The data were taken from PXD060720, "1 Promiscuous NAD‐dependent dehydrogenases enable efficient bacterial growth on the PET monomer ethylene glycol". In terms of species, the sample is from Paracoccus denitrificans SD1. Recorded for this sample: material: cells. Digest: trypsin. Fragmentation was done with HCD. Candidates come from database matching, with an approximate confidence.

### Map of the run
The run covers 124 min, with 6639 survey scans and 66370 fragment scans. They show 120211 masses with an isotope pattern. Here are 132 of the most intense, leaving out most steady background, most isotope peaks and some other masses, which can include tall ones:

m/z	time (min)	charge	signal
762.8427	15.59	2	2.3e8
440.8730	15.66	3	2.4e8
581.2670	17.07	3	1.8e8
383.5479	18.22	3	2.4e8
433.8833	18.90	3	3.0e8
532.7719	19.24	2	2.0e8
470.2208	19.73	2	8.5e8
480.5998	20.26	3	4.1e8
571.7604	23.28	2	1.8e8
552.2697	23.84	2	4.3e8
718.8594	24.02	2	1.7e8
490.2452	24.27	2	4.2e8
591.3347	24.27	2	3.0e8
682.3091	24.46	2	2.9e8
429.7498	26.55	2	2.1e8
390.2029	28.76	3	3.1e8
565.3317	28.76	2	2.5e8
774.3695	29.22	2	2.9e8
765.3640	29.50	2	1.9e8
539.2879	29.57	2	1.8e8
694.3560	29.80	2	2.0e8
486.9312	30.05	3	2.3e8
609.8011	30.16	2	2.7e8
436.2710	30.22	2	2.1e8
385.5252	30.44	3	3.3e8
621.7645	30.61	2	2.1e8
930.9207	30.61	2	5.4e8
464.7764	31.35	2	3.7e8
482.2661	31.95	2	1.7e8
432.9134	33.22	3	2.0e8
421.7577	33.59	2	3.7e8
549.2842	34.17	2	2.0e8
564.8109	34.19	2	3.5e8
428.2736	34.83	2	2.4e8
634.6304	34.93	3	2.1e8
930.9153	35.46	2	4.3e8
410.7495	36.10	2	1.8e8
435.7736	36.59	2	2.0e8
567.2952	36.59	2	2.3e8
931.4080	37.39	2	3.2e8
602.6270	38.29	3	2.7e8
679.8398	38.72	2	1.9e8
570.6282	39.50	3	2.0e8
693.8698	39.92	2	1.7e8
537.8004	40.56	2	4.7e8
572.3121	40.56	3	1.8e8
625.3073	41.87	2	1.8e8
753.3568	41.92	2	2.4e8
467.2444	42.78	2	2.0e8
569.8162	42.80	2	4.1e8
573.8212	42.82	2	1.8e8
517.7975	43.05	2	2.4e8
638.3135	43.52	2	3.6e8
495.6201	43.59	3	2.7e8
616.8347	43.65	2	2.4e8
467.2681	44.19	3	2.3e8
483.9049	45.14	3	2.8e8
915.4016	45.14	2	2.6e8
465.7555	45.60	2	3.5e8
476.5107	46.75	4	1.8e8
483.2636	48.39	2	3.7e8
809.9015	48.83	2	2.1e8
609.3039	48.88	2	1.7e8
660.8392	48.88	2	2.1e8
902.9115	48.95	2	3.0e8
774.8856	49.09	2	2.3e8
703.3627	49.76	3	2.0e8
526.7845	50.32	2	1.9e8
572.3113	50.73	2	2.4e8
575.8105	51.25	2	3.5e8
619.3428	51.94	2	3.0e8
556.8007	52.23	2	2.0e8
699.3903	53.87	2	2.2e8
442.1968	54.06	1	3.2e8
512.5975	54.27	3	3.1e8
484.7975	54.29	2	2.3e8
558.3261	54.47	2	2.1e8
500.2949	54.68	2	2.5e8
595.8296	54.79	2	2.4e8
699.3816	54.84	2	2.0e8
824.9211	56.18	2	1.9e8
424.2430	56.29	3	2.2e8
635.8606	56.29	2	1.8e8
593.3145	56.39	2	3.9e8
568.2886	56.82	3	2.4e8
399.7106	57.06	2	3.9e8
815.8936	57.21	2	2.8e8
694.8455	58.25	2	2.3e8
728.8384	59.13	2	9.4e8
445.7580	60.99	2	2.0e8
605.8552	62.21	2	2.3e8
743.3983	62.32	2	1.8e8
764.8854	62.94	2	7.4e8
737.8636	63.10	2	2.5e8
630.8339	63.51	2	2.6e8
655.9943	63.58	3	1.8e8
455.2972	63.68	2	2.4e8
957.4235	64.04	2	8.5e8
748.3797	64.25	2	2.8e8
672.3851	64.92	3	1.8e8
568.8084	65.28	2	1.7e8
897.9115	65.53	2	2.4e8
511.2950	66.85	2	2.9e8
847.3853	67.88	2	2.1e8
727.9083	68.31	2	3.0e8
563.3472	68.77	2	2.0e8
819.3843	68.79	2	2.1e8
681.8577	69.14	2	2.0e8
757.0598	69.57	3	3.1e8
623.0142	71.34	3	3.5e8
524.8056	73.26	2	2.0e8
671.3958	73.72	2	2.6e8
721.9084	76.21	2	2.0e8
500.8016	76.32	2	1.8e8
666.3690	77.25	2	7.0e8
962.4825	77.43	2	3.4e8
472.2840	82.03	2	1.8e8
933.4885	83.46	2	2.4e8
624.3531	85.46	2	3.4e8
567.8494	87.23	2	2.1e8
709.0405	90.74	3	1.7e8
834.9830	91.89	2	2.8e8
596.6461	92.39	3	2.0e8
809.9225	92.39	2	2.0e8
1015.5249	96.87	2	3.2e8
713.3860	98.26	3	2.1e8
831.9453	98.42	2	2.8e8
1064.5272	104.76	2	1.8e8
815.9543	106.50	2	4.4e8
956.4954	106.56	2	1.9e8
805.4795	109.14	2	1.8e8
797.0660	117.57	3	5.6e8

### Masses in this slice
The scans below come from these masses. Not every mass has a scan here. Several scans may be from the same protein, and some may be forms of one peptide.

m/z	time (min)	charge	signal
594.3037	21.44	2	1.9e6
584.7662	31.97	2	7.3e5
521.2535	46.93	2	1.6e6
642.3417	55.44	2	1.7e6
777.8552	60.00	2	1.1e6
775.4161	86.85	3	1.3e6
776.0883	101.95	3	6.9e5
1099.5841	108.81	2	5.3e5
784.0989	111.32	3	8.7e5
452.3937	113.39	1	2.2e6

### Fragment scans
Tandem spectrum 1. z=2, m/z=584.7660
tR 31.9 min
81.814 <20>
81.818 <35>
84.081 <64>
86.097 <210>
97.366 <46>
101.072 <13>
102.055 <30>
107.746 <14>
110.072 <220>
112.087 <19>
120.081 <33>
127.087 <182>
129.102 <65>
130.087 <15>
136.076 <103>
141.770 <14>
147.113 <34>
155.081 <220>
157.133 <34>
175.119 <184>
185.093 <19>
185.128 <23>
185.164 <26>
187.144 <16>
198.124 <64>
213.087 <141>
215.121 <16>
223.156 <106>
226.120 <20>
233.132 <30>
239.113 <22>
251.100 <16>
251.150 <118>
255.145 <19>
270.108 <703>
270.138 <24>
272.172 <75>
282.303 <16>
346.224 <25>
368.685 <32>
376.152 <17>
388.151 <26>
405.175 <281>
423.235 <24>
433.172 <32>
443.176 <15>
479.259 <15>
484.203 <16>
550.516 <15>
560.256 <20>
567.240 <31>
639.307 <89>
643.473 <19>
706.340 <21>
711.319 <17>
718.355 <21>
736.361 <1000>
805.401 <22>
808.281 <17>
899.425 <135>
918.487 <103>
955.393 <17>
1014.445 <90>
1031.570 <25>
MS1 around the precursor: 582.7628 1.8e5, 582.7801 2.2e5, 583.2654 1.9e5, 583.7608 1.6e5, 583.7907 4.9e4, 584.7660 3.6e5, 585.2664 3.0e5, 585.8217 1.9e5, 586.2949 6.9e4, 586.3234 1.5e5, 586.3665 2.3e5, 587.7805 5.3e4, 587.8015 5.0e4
What each peak is:
imm E 102.06
imm R-NH3 112.09
imm F 120.08
a2 127.09
imm Y 136.08
b2 155.08
y1 175.12
int PS 185.09
int PD 213.09
b3 270.11
y6^2 368.69
int PDY 376.15
a4 405.18
y3 423.24
b4 433.17
y5 639.31
y6-H2O 718.36
y6 736.36
y7 899.43
y8 1014.45
Best hit: GPDYPSETFR 99%

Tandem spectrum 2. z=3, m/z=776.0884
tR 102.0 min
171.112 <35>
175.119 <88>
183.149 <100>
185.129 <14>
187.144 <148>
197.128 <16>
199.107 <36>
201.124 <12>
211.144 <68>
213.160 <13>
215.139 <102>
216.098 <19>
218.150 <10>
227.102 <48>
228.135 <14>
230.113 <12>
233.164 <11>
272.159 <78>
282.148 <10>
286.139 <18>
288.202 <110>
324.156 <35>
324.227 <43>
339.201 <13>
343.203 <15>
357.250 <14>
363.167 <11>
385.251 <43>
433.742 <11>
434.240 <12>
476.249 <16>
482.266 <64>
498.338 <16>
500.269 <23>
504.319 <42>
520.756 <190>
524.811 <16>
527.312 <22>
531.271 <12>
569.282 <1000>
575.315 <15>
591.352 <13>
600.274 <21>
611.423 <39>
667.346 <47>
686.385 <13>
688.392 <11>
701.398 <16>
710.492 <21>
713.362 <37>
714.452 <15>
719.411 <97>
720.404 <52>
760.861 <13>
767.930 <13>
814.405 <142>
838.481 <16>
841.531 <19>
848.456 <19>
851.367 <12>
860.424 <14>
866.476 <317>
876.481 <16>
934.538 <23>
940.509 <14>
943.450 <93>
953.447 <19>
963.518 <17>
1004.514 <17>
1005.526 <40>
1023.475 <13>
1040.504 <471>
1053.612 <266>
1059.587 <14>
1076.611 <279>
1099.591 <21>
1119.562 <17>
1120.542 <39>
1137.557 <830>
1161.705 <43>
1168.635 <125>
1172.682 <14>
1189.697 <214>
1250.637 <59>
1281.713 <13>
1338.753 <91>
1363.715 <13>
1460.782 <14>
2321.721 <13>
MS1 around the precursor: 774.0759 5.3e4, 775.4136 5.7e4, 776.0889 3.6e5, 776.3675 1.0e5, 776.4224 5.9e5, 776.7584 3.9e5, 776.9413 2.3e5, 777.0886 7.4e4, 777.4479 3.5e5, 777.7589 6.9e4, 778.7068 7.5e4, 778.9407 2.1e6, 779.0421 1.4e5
What each peak is:
y1 175.12
int PI-CO 183.15
int PE-CO 199.11
int IS 201.12
int PI 211.14
int VI 213.16
int SQ 216.10
int PE 227.10
y2 288.20
int PPE 324.16
int PIL 324.23
int SQF 363.17
b7^2 433.74
b7^2 13C 434.24
int ISQF 476.25
b8^2 482.27
b4 504.32
y8^2 520.76
y9^2 569.28
b5 591.35
y5 667.35
b6-H2O 701.40
b6 719.41
y6 814.41
a7 838.48
b7-H2O 848.46
b7 866.48
y7 943.45
b8 963.52
y8-NH3 1023.48
y8 1040.50
b9-NH3 1059.59
b9 1076.61
y18^2 1099.59
y9-NH3 1120.54
y9 1137.56
a10 1161.71
b10-NH3 1172.68
b10 1189.70
y10 1250.64
y11 1363.72
y12 1460.78
Best hit: KYVISQFPILPPEFYSELR 99%

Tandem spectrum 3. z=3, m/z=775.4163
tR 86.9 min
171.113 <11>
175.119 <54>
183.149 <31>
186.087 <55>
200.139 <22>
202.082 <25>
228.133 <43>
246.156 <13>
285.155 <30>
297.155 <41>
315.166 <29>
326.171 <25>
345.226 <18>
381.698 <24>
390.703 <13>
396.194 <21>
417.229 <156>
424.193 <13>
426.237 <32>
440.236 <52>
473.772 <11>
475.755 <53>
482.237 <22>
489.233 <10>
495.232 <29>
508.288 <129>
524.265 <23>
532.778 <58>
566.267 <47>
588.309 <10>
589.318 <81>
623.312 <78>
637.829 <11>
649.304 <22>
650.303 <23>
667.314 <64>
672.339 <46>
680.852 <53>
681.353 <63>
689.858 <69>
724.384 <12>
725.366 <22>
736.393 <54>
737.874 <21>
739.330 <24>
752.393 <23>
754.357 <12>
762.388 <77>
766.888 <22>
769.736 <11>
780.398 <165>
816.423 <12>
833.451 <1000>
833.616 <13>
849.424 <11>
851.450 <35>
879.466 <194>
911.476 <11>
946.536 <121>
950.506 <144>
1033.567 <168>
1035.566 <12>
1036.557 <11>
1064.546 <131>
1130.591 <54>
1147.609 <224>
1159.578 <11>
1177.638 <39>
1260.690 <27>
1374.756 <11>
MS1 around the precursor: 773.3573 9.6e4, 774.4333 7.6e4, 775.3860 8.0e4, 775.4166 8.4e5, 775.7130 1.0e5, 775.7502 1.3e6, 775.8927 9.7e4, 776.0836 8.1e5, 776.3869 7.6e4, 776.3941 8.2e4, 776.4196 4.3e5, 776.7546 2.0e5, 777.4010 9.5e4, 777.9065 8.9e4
What each peak is:
int VA 171.11
y1 175.12
b3 186.09
int NL-CO 200.14
int NS 202.08
int NL 228.13
y2 246.16
int VAN 285.16
int LNS-H2O 297.16
int LNS 315.17
int PLD 326.17
y3 345.23
b9-H2O^2 381.70
b9^2 390.70
y7^2 417.23
b5 424.19
b10^2 440.24
y8^2 473.77
b11^2 475.76
int PLDY 489.23
b6 495.23
y4 508.29
b12-NH3^2 524.27
b12^2 532.78
b7 566.27
b13^2 589.32
y5 623.31
b14-NH3^2 637.83
b8-H2O 649.30
b8 667.31
b15-H2O^2 680.85
b15-H2O^2 13C 681.35
b15^2 689.86
y6 736.39
b9-H2O 762.39
prec-NH3^3 769.74
b9 780.40
y7-NH3 816.42
y7 833.45
b10 879.47
y8 946.54
b11 950.51
y9 1033.57
a12 1036.56
b12 1064.55
y10-NH3 1130.59
y10 1147.61
b13 1177.64
y11 1260.69
Best hit: GGATHAATLVANLNSLPLDYVAR 99%

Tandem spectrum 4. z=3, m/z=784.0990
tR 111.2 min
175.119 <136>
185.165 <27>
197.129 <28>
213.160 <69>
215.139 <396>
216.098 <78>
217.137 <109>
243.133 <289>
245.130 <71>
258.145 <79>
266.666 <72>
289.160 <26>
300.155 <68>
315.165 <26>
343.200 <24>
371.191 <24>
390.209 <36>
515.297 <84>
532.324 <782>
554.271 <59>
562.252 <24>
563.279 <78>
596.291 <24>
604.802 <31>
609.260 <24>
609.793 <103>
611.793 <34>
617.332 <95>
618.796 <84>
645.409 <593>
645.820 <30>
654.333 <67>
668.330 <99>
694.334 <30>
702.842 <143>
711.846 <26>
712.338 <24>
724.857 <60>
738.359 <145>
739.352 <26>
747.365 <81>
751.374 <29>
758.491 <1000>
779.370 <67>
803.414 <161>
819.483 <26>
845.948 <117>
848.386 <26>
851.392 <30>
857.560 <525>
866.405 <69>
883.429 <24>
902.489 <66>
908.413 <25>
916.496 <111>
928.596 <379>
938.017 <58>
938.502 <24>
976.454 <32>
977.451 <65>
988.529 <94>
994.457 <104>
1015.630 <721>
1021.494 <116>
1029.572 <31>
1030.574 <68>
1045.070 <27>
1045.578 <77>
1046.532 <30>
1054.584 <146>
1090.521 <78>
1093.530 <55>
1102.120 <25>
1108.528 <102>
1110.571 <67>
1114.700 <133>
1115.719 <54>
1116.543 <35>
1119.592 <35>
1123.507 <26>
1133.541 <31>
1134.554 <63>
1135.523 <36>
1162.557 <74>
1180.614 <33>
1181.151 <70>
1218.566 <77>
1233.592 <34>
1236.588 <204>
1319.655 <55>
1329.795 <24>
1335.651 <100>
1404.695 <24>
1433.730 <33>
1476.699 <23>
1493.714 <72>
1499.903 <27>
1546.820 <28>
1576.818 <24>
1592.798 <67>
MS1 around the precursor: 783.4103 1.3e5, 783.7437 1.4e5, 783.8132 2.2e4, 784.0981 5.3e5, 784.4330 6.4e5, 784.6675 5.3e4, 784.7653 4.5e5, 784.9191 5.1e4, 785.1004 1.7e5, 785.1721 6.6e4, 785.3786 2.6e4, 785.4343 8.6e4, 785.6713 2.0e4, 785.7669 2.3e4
What each peak is:
y1 175.12
int VI-CO 185.17
int VI 213.16
a2 215.14
int SQ 216.10
b2 243.13
int PF 245.13
int GLS 258.15
y4^2 266.67
b3 300.16
int SQV 315.17
a4 343.20
b4 371.19
y4-NH3 515.30
y4 532.32
b12-H2O^2 609.79
b12^2 618.80
y5 645.41
b13^2 668.33
b14-H2O^2 702.84
b14^2 711.85
b15-H2O^2 738.36
b15^2 747.37
y6 758.49
b8 851.39
y7 857.56
b9 908.41
y8 928.60
y9 1015.63
b10 1021.49
y20-H2O^2 1045.58
y20^2 1054.58
b11-H2O 1090.52
b11 1108.53
y10 1114.70
b12-H2O 1218.57
b12 1236.59
y12 1329.80
b13 1335.65
b15-NH3 1476.70
b15 1493.71
y14 1499.90
b16 1592.80
Best hit: LEGADLDHGLSQVSAVILPFIR 99%
Looks chimeric with: RGELAFGTVDSWLIWNLTGGR/3 at m/z 783.41, with y3 289.16, y4 390.21, y7 803.41, y8 916.50, b10 1046.53

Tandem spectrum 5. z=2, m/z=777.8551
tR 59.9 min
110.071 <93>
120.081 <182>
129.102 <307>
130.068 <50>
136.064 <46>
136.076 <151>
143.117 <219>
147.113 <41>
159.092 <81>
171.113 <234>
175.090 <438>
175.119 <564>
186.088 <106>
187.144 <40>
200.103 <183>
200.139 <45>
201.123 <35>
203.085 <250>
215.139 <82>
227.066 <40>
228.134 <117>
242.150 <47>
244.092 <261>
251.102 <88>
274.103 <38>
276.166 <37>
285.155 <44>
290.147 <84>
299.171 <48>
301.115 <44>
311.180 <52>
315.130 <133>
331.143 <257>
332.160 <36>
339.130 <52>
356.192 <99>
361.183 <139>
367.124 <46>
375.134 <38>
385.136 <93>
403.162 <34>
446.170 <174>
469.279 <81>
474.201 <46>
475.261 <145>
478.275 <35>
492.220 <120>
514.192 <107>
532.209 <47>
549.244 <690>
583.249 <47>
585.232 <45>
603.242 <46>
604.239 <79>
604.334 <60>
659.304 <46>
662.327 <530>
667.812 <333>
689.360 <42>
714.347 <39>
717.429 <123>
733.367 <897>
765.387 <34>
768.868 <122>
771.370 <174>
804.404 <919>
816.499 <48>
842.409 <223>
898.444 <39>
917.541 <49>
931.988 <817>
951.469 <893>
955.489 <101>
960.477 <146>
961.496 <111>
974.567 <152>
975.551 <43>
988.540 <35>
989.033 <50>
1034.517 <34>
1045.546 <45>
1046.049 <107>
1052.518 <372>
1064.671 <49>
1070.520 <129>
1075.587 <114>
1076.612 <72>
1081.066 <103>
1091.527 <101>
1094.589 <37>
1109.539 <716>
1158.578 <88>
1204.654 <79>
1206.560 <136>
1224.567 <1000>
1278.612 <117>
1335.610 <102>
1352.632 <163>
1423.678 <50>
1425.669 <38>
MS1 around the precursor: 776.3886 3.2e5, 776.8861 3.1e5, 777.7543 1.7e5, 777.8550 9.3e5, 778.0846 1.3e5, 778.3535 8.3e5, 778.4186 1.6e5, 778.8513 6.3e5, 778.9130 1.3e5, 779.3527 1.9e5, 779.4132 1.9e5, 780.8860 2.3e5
What each peak is:
imm F 120.08
int LG-CO 143.12
int LG 171.11
a2 175.09
y1 175.12
int AQ 200.10
b2 203.09
int ALG 242.15
int QD 244.09
int DGT 274.10
y2 290.15
int QDG 301.12
int AQD 315.13
b3 331.14
y3 361.18
int GMAD 375.13
b4 446.17
y4 492.22
y5 549.24
b6 604.24
y6 662.33
y13-H2O^2 667.81
y7 733.37
y8 804.40
y9 951.47
y10-H2O 1034.52
y10 1052.52
y11-H2O 1091.53
y11 1109.54
y12-H2O 1206.56
y12 1224.57
y13-NH3 1335.61
y13 1352.63
Best hit: MAQDGTFAALGMADR 99%
Looks chimeric with: ELGWDIAGPNAAGER/2 at m/z 778.38, with b6 714.35, y8 771.37, b8 842.41, y10 955.49, y11 1070.52

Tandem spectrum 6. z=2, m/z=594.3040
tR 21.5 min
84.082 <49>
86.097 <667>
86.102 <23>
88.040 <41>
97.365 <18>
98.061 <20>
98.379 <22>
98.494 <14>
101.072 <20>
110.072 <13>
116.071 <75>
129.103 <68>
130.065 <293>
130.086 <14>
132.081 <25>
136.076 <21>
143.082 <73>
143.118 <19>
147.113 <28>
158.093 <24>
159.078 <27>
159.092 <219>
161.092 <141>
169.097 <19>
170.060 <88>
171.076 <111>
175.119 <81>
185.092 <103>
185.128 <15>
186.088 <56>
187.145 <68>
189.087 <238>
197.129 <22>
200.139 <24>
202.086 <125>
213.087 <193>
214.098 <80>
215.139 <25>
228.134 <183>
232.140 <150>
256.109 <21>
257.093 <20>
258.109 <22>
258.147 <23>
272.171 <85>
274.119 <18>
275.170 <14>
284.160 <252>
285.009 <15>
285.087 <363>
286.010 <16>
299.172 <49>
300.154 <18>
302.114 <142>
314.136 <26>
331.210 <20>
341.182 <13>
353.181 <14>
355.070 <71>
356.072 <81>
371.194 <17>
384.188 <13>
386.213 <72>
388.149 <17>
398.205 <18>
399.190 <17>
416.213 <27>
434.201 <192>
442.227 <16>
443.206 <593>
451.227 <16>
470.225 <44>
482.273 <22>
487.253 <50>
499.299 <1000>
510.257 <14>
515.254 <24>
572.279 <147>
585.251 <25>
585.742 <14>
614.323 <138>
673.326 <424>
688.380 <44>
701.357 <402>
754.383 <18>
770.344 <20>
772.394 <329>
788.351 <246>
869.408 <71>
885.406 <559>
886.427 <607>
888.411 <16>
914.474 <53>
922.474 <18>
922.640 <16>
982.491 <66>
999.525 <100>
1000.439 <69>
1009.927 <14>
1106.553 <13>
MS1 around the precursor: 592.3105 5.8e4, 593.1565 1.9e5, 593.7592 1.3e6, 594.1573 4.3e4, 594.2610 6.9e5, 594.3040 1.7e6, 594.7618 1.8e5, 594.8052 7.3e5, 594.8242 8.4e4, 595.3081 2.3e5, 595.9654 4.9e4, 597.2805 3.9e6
What each peak is:
imm L/I 86.10
imm D 88.04
y1-NH3 158.09
a2 161.09
int PA 169.10
b2-H2O 171.08
y1 175.12
int DP-CO 185.09
int NA 186.09
int TL-CO 187.15
b2 189.09
int TL-H2O 197.13
int LN-CO 200.14
int DP 213.09
int TL 215.14
int LN 228.13
y2 232.14
b3-H2O 284.16
int LNA 299.17
y3 331.21
b4-H2O 398.21
b4-NH3 399.19
b4 416.21
b5-NH3 470.23
y5-NH3 482.27
b5 487.25
y5 499.30
y6 614.32
y7 701.36
y8-H2O 754.38
y8 772.39
y9-NH3 869.41
y9 886.43
y10-NH3 982.49
y10 999.53
Best hit: STLNASDPAVGR 99%
Looks chimeric with: WDPDTGENPR/2 at m/z 593.76, with y2 272.17, b2 302.11, y3 386.21, y4 515.25, y5 572.28, y6 673.33, y7 788.35, y8 885.41

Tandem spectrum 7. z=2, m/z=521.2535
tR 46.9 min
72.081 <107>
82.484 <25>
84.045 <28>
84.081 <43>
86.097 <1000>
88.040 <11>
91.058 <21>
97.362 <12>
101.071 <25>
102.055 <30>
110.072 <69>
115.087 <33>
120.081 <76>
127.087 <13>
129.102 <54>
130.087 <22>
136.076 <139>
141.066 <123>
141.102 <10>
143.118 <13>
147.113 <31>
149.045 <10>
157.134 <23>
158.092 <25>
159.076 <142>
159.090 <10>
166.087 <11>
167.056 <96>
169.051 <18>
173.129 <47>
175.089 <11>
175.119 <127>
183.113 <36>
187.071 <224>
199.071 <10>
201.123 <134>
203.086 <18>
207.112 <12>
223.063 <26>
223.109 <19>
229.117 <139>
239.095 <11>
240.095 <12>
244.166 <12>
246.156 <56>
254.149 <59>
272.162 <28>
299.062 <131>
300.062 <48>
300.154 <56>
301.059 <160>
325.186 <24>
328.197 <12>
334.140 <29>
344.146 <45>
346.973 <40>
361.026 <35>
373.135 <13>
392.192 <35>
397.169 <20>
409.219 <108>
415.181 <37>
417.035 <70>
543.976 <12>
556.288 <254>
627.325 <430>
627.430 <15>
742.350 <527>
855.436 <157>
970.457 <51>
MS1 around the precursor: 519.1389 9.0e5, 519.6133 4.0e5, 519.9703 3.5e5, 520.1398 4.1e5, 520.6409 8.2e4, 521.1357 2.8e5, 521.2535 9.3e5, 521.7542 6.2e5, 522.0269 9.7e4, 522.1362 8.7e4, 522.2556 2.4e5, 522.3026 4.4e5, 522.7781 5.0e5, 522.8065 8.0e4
What each peak is:
imm L/I 86.10
imm D 88.04
imm F 120.08
imm Y 136.08
y1-NH3 158.09
a2 159.08
y1 175.12
b2 187.07
int DL-CO 201.12
int DL 229.12
y2 246.16
a3 272.16
b3 300.15
int DAF 334.14
int DLD 344.15
y3-NH3 392.19
b4-H2O 397.17
y3 409.22
b4 415.18
y4 556.29
y5 627.33
y6 742.35
y7 855.44
y8 970.46
Best hit: ADLDAFYAR 99%

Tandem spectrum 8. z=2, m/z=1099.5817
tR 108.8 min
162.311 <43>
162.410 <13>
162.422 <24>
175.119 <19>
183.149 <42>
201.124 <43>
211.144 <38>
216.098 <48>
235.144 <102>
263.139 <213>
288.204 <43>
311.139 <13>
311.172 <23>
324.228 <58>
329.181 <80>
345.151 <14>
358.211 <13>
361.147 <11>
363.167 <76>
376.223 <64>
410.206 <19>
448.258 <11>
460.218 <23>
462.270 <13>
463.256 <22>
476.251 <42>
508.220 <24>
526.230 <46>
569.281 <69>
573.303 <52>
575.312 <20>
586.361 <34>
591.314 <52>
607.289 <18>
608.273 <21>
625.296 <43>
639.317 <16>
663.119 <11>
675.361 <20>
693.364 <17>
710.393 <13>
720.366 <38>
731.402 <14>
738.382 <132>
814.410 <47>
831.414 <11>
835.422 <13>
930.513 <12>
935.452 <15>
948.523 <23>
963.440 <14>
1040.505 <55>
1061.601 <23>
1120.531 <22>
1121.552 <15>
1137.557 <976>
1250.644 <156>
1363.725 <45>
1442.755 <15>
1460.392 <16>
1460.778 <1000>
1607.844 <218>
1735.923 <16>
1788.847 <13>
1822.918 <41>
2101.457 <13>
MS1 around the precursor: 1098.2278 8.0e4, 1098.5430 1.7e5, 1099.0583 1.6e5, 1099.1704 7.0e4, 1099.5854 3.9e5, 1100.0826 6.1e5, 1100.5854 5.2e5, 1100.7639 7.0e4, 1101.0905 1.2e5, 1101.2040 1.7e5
Compared with scan 2, the neutral mass is about 128.09 Da lighter. Shared peaks include scan 2's y2, y6, y8, y9, y9^2, y10, y11 and y12. Moved by the same mass: scan 2's b4 to 376.22 (b3 here), b5 to 463.26 (b4 here), b6 to 591.31 (b5 here), b7 to 738.38 (b6 here), b9 to 948.52 (b8 here).
What each peak is:
y1 175.12
int PI-CO 183.15
int IS 201.12
int PI 211.14
int SQ 216.10
a2 235.14
b2 263.14
y2 288.20
int FY 311.14
int ISQ-H2O 311.17
int PIL 324.23
int ISQ 329.18
b3-H2O 358.21
int SQF 363.17
b3 376.22
int SQFP 460.22
b4 463.26
int ISQF 476.25
y9^2 569.28
b5-H2O 573.30
b5 591.31
b6-H2O 720.37
b6 738.38
y6 814.41
b8-H2O 930.51
b8 948.52
y8 1040.51
b9 1061.60
y9-NH3 1120.53
y9 1137.56
y10 1250.64
y11 1363.73
y12 1460.78
y13 1607.84
Best hit: YVISQFPILPPEFYSELR 99%

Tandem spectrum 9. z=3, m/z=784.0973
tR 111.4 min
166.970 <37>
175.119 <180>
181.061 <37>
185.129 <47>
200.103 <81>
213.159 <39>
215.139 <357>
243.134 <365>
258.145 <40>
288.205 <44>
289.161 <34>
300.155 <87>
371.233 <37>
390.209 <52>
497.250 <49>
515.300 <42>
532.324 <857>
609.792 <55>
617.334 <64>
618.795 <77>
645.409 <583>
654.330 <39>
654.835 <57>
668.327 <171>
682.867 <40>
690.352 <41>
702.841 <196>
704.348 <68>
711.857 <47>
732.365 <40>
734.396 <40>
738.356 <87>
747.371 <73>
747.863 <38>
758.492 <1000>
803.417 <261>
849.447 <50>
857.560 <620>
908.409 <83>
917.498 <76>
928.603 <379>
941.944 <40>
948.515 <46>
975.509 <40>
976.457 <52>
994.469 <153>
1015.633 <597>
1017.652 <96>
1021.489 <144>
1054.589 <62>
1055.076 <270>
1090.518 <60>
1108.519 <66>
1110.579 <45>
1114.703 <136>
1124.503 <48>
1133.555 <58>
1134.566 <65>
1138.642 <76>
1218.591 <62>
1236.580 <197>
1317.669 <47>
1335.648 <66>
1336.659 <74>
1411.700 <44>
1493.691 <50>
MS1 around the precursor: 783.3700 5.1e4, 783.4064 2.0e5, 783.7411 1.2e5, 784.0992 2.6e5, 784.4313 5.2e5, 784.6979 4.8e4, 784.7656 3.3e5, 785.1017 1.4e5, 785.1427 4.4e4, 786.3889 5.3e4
The same precursor as scan 4 and at about the same time. The peaks in common include scan 4's y4, y5, y6, y7, y8, y9, y10 and y20^2.
What each peak is:
y1 175.12
int VI 213.16
a2 215.14
b2 243.13
int GLS 258.15
y2 288.21
b3 300.16
y6-NH3^2 371.23
y4-NH3 515.30
y4 532.32
b12-H2O^2 609.79
b12^2 618.80
y5 645.41
b13^2 668.33
b14-H2O^2 702.84
b14^2 711.86
b15-H2O^2 738.36
b15^2 747.37
y6 758.49
y7 857.56
b9 908.41
y8 928.60
y9 1015.63
b10 1021.49
y20^2 1054.59
b11-H2O 1090.52
b11 1108.52
y21-NH3^2 1110.58
y10 1114.70
b12-H2O 1218.59
b12 1236.58
b13-H2O 1317.67
b13 1335.65
b13 13C 1336.66
Best hit: LEGADLDHGLSQVSAVILPFIR 99%
Looks chimeric with: RGELAFGTVDSWLIWNLTGGR/3 at m/z 783.41, with y3 289.16, y4 390.21, y6 617.33, y7 803.42, b11 1133.56

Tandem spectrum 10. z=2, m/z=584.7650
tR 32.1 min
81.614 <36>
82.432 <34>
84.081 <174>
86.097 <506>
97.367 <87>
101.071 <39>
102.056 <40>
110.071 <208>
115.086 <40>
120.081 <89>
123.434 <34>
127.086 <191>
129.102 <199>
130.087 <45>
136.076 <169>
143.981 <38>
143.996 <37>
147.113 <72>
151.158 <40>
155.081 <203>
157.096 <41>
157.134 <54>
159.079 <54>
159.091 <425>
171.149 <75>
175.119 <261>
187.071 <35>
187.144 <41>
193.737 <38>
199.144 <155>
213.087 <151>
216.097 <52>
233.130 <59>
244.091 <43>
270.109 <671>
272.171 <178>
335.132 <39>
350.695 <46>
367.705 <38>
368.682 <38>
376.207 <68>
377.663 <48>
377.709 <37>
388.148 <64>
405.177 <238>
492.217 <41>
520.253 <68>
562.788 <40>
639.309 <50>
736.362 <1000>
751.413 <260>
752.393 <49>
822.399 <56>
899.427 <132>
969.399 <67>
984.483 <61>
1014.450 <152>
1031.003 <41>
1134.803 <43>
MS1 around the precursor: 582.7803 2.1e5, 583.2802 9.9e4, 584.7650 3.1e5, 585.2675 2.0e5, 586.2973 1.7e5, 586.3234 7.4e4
The same precursor as scan 1 and at about the same time. Shared peaks include scan 1's b2, b3, y1, y5, y6, y6^2, y7 and y8.
What each peak is:
imm E 102.06
imm F 120.08
a2 127.09
imm Y 136.08
b2 155.08
y1 175.12
int PD 213.09
b3 270.11
y6^2 368.68
y5 639.31
y6 736.36
y7 899.43
y8 1014.45
Best hit: GPDYPSETFR 99%

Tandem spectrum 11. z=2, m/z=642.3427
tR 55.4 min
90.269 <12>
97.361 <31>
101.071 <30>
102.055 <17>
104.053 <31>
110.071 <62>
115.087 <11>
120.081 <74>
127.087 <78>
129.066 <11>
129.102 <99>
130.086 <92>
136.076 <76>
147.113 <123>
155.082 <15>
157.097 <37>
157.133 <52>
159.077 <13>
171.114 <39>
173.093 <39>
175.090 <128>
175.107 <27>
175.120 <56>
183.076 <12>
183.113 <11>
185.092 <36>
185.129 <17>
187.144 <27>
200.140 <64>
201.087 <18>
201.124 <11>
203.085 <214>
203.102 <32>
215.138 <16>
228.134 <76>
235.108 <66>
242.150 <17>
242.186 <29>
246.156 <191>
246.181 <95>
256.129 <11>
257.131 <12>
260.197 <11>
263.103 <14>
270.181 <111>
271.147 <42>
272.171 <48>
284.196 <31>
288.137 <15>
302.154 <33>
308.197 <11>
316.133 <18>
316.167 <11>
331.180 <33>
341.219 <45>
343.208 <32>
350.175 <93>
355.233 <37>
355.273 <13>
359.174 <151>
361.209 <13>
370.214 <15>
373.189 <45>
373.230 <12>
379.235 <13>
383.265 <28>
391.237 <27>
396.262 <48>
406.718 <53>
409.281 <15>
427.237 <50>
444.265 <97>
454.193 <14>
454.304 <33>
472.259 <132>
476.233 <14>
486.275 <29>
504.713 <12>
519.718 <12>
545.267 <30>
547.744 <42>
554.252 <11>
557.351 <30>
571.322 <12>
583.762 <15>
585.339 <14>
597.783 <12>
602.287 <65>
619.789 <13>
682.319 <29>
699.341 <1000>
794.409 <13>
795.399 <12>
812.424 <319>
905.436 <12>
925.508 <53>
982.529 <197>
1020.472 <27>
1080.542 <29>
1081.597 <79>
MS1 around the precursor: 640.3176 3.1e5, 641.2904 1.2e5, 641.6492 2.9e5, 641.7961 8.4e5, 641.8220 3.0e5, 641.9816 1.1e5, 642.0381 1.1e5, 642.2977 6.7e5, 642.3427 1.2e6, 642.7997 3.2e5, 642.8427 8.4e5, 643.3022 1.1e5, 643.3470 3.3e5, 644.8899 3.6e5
What each peak is:
imm M 104.05
int PG-CO 127.09
int VG-CO 129.10
int PG 155.08
int VG 157.10
int GI 171.11
a2 175.09
y1 175.12
int PS 185.09
b2 203.09
y2 246.16
int VGI 270.18
int GIL 284.20
int MVG 288.14
b3 302.15
a4 331.18
y7^2 350.18
b4 359.17
int VGIL 383.27
y8^2 406.72
a5 444.27
int PGPSD 454.19
b5 472.26
y5 545.27
a6 557.35
b6 585.34
y6 602.29
y7-NH3 682.32
y7 699.34
y8-H2O 794.41
y8-NH3 795.40
y8 812.42
y9 925.51
y10 982.53
y11 1081.60
Best hit: AMVGILPGPSDAR 99%

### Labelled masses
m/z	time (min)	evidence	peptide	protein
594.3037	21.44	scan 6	STLNASDPAVGR	site-specific DNA-methyltransferase (adenine-specific) (A1B281)
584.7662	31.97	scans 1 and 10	GPDYPSETFR	site-specific DNA-methyltransferase (adenine-specific) (A1B281)
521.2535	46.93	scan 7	ADLDAFYAR	site-specific DNA-methyltransferase (adenine-specific) (A1B281)
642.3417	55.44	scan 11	AMVGILPGPSDAR	site-specific DNA-methyltransferase (adenine-specific) (A1B281)
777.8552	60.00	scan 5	MAQDGTFAALGMADR	site-specific DNA-methyltransferase (adenine-specific) (A1B281)
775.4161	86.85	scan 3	GGATHAATLVANLNSLPLDYVAR	site-specific DNA-methyltransferase (adenine-specific) (A1B281)
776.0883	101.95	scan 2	KYVISQFPILPPEFYSELR	site-specific DNA-methyltransferase (adenine-specific) (A1B281)
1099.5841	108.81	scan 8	YVISQFPILPPEFYSELR	site-specific DNA-methyltransferase (adenine-specific) (A1B281)
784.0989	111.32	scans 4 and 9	LEGADLDHGLSQVSAVILPFIR	site-specific DNA-methyltransferase (adenine-specific) (A1B281)
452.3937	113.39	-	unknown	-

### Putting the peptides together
- Scans 1, 2, 3, 4, 5, 6, 7, 8, 9, 10 and 11: 9 peptides of site-specific DNA-methyltransferase (adenine-specific) (Pden_1525, A1B281). These scans cover residues 1112-1134, 1144-1162, 1206-1214, 1234-1243, 1269-1283, 1322-1334, 1413-1424 and 1432-1453 of its 1459 residues.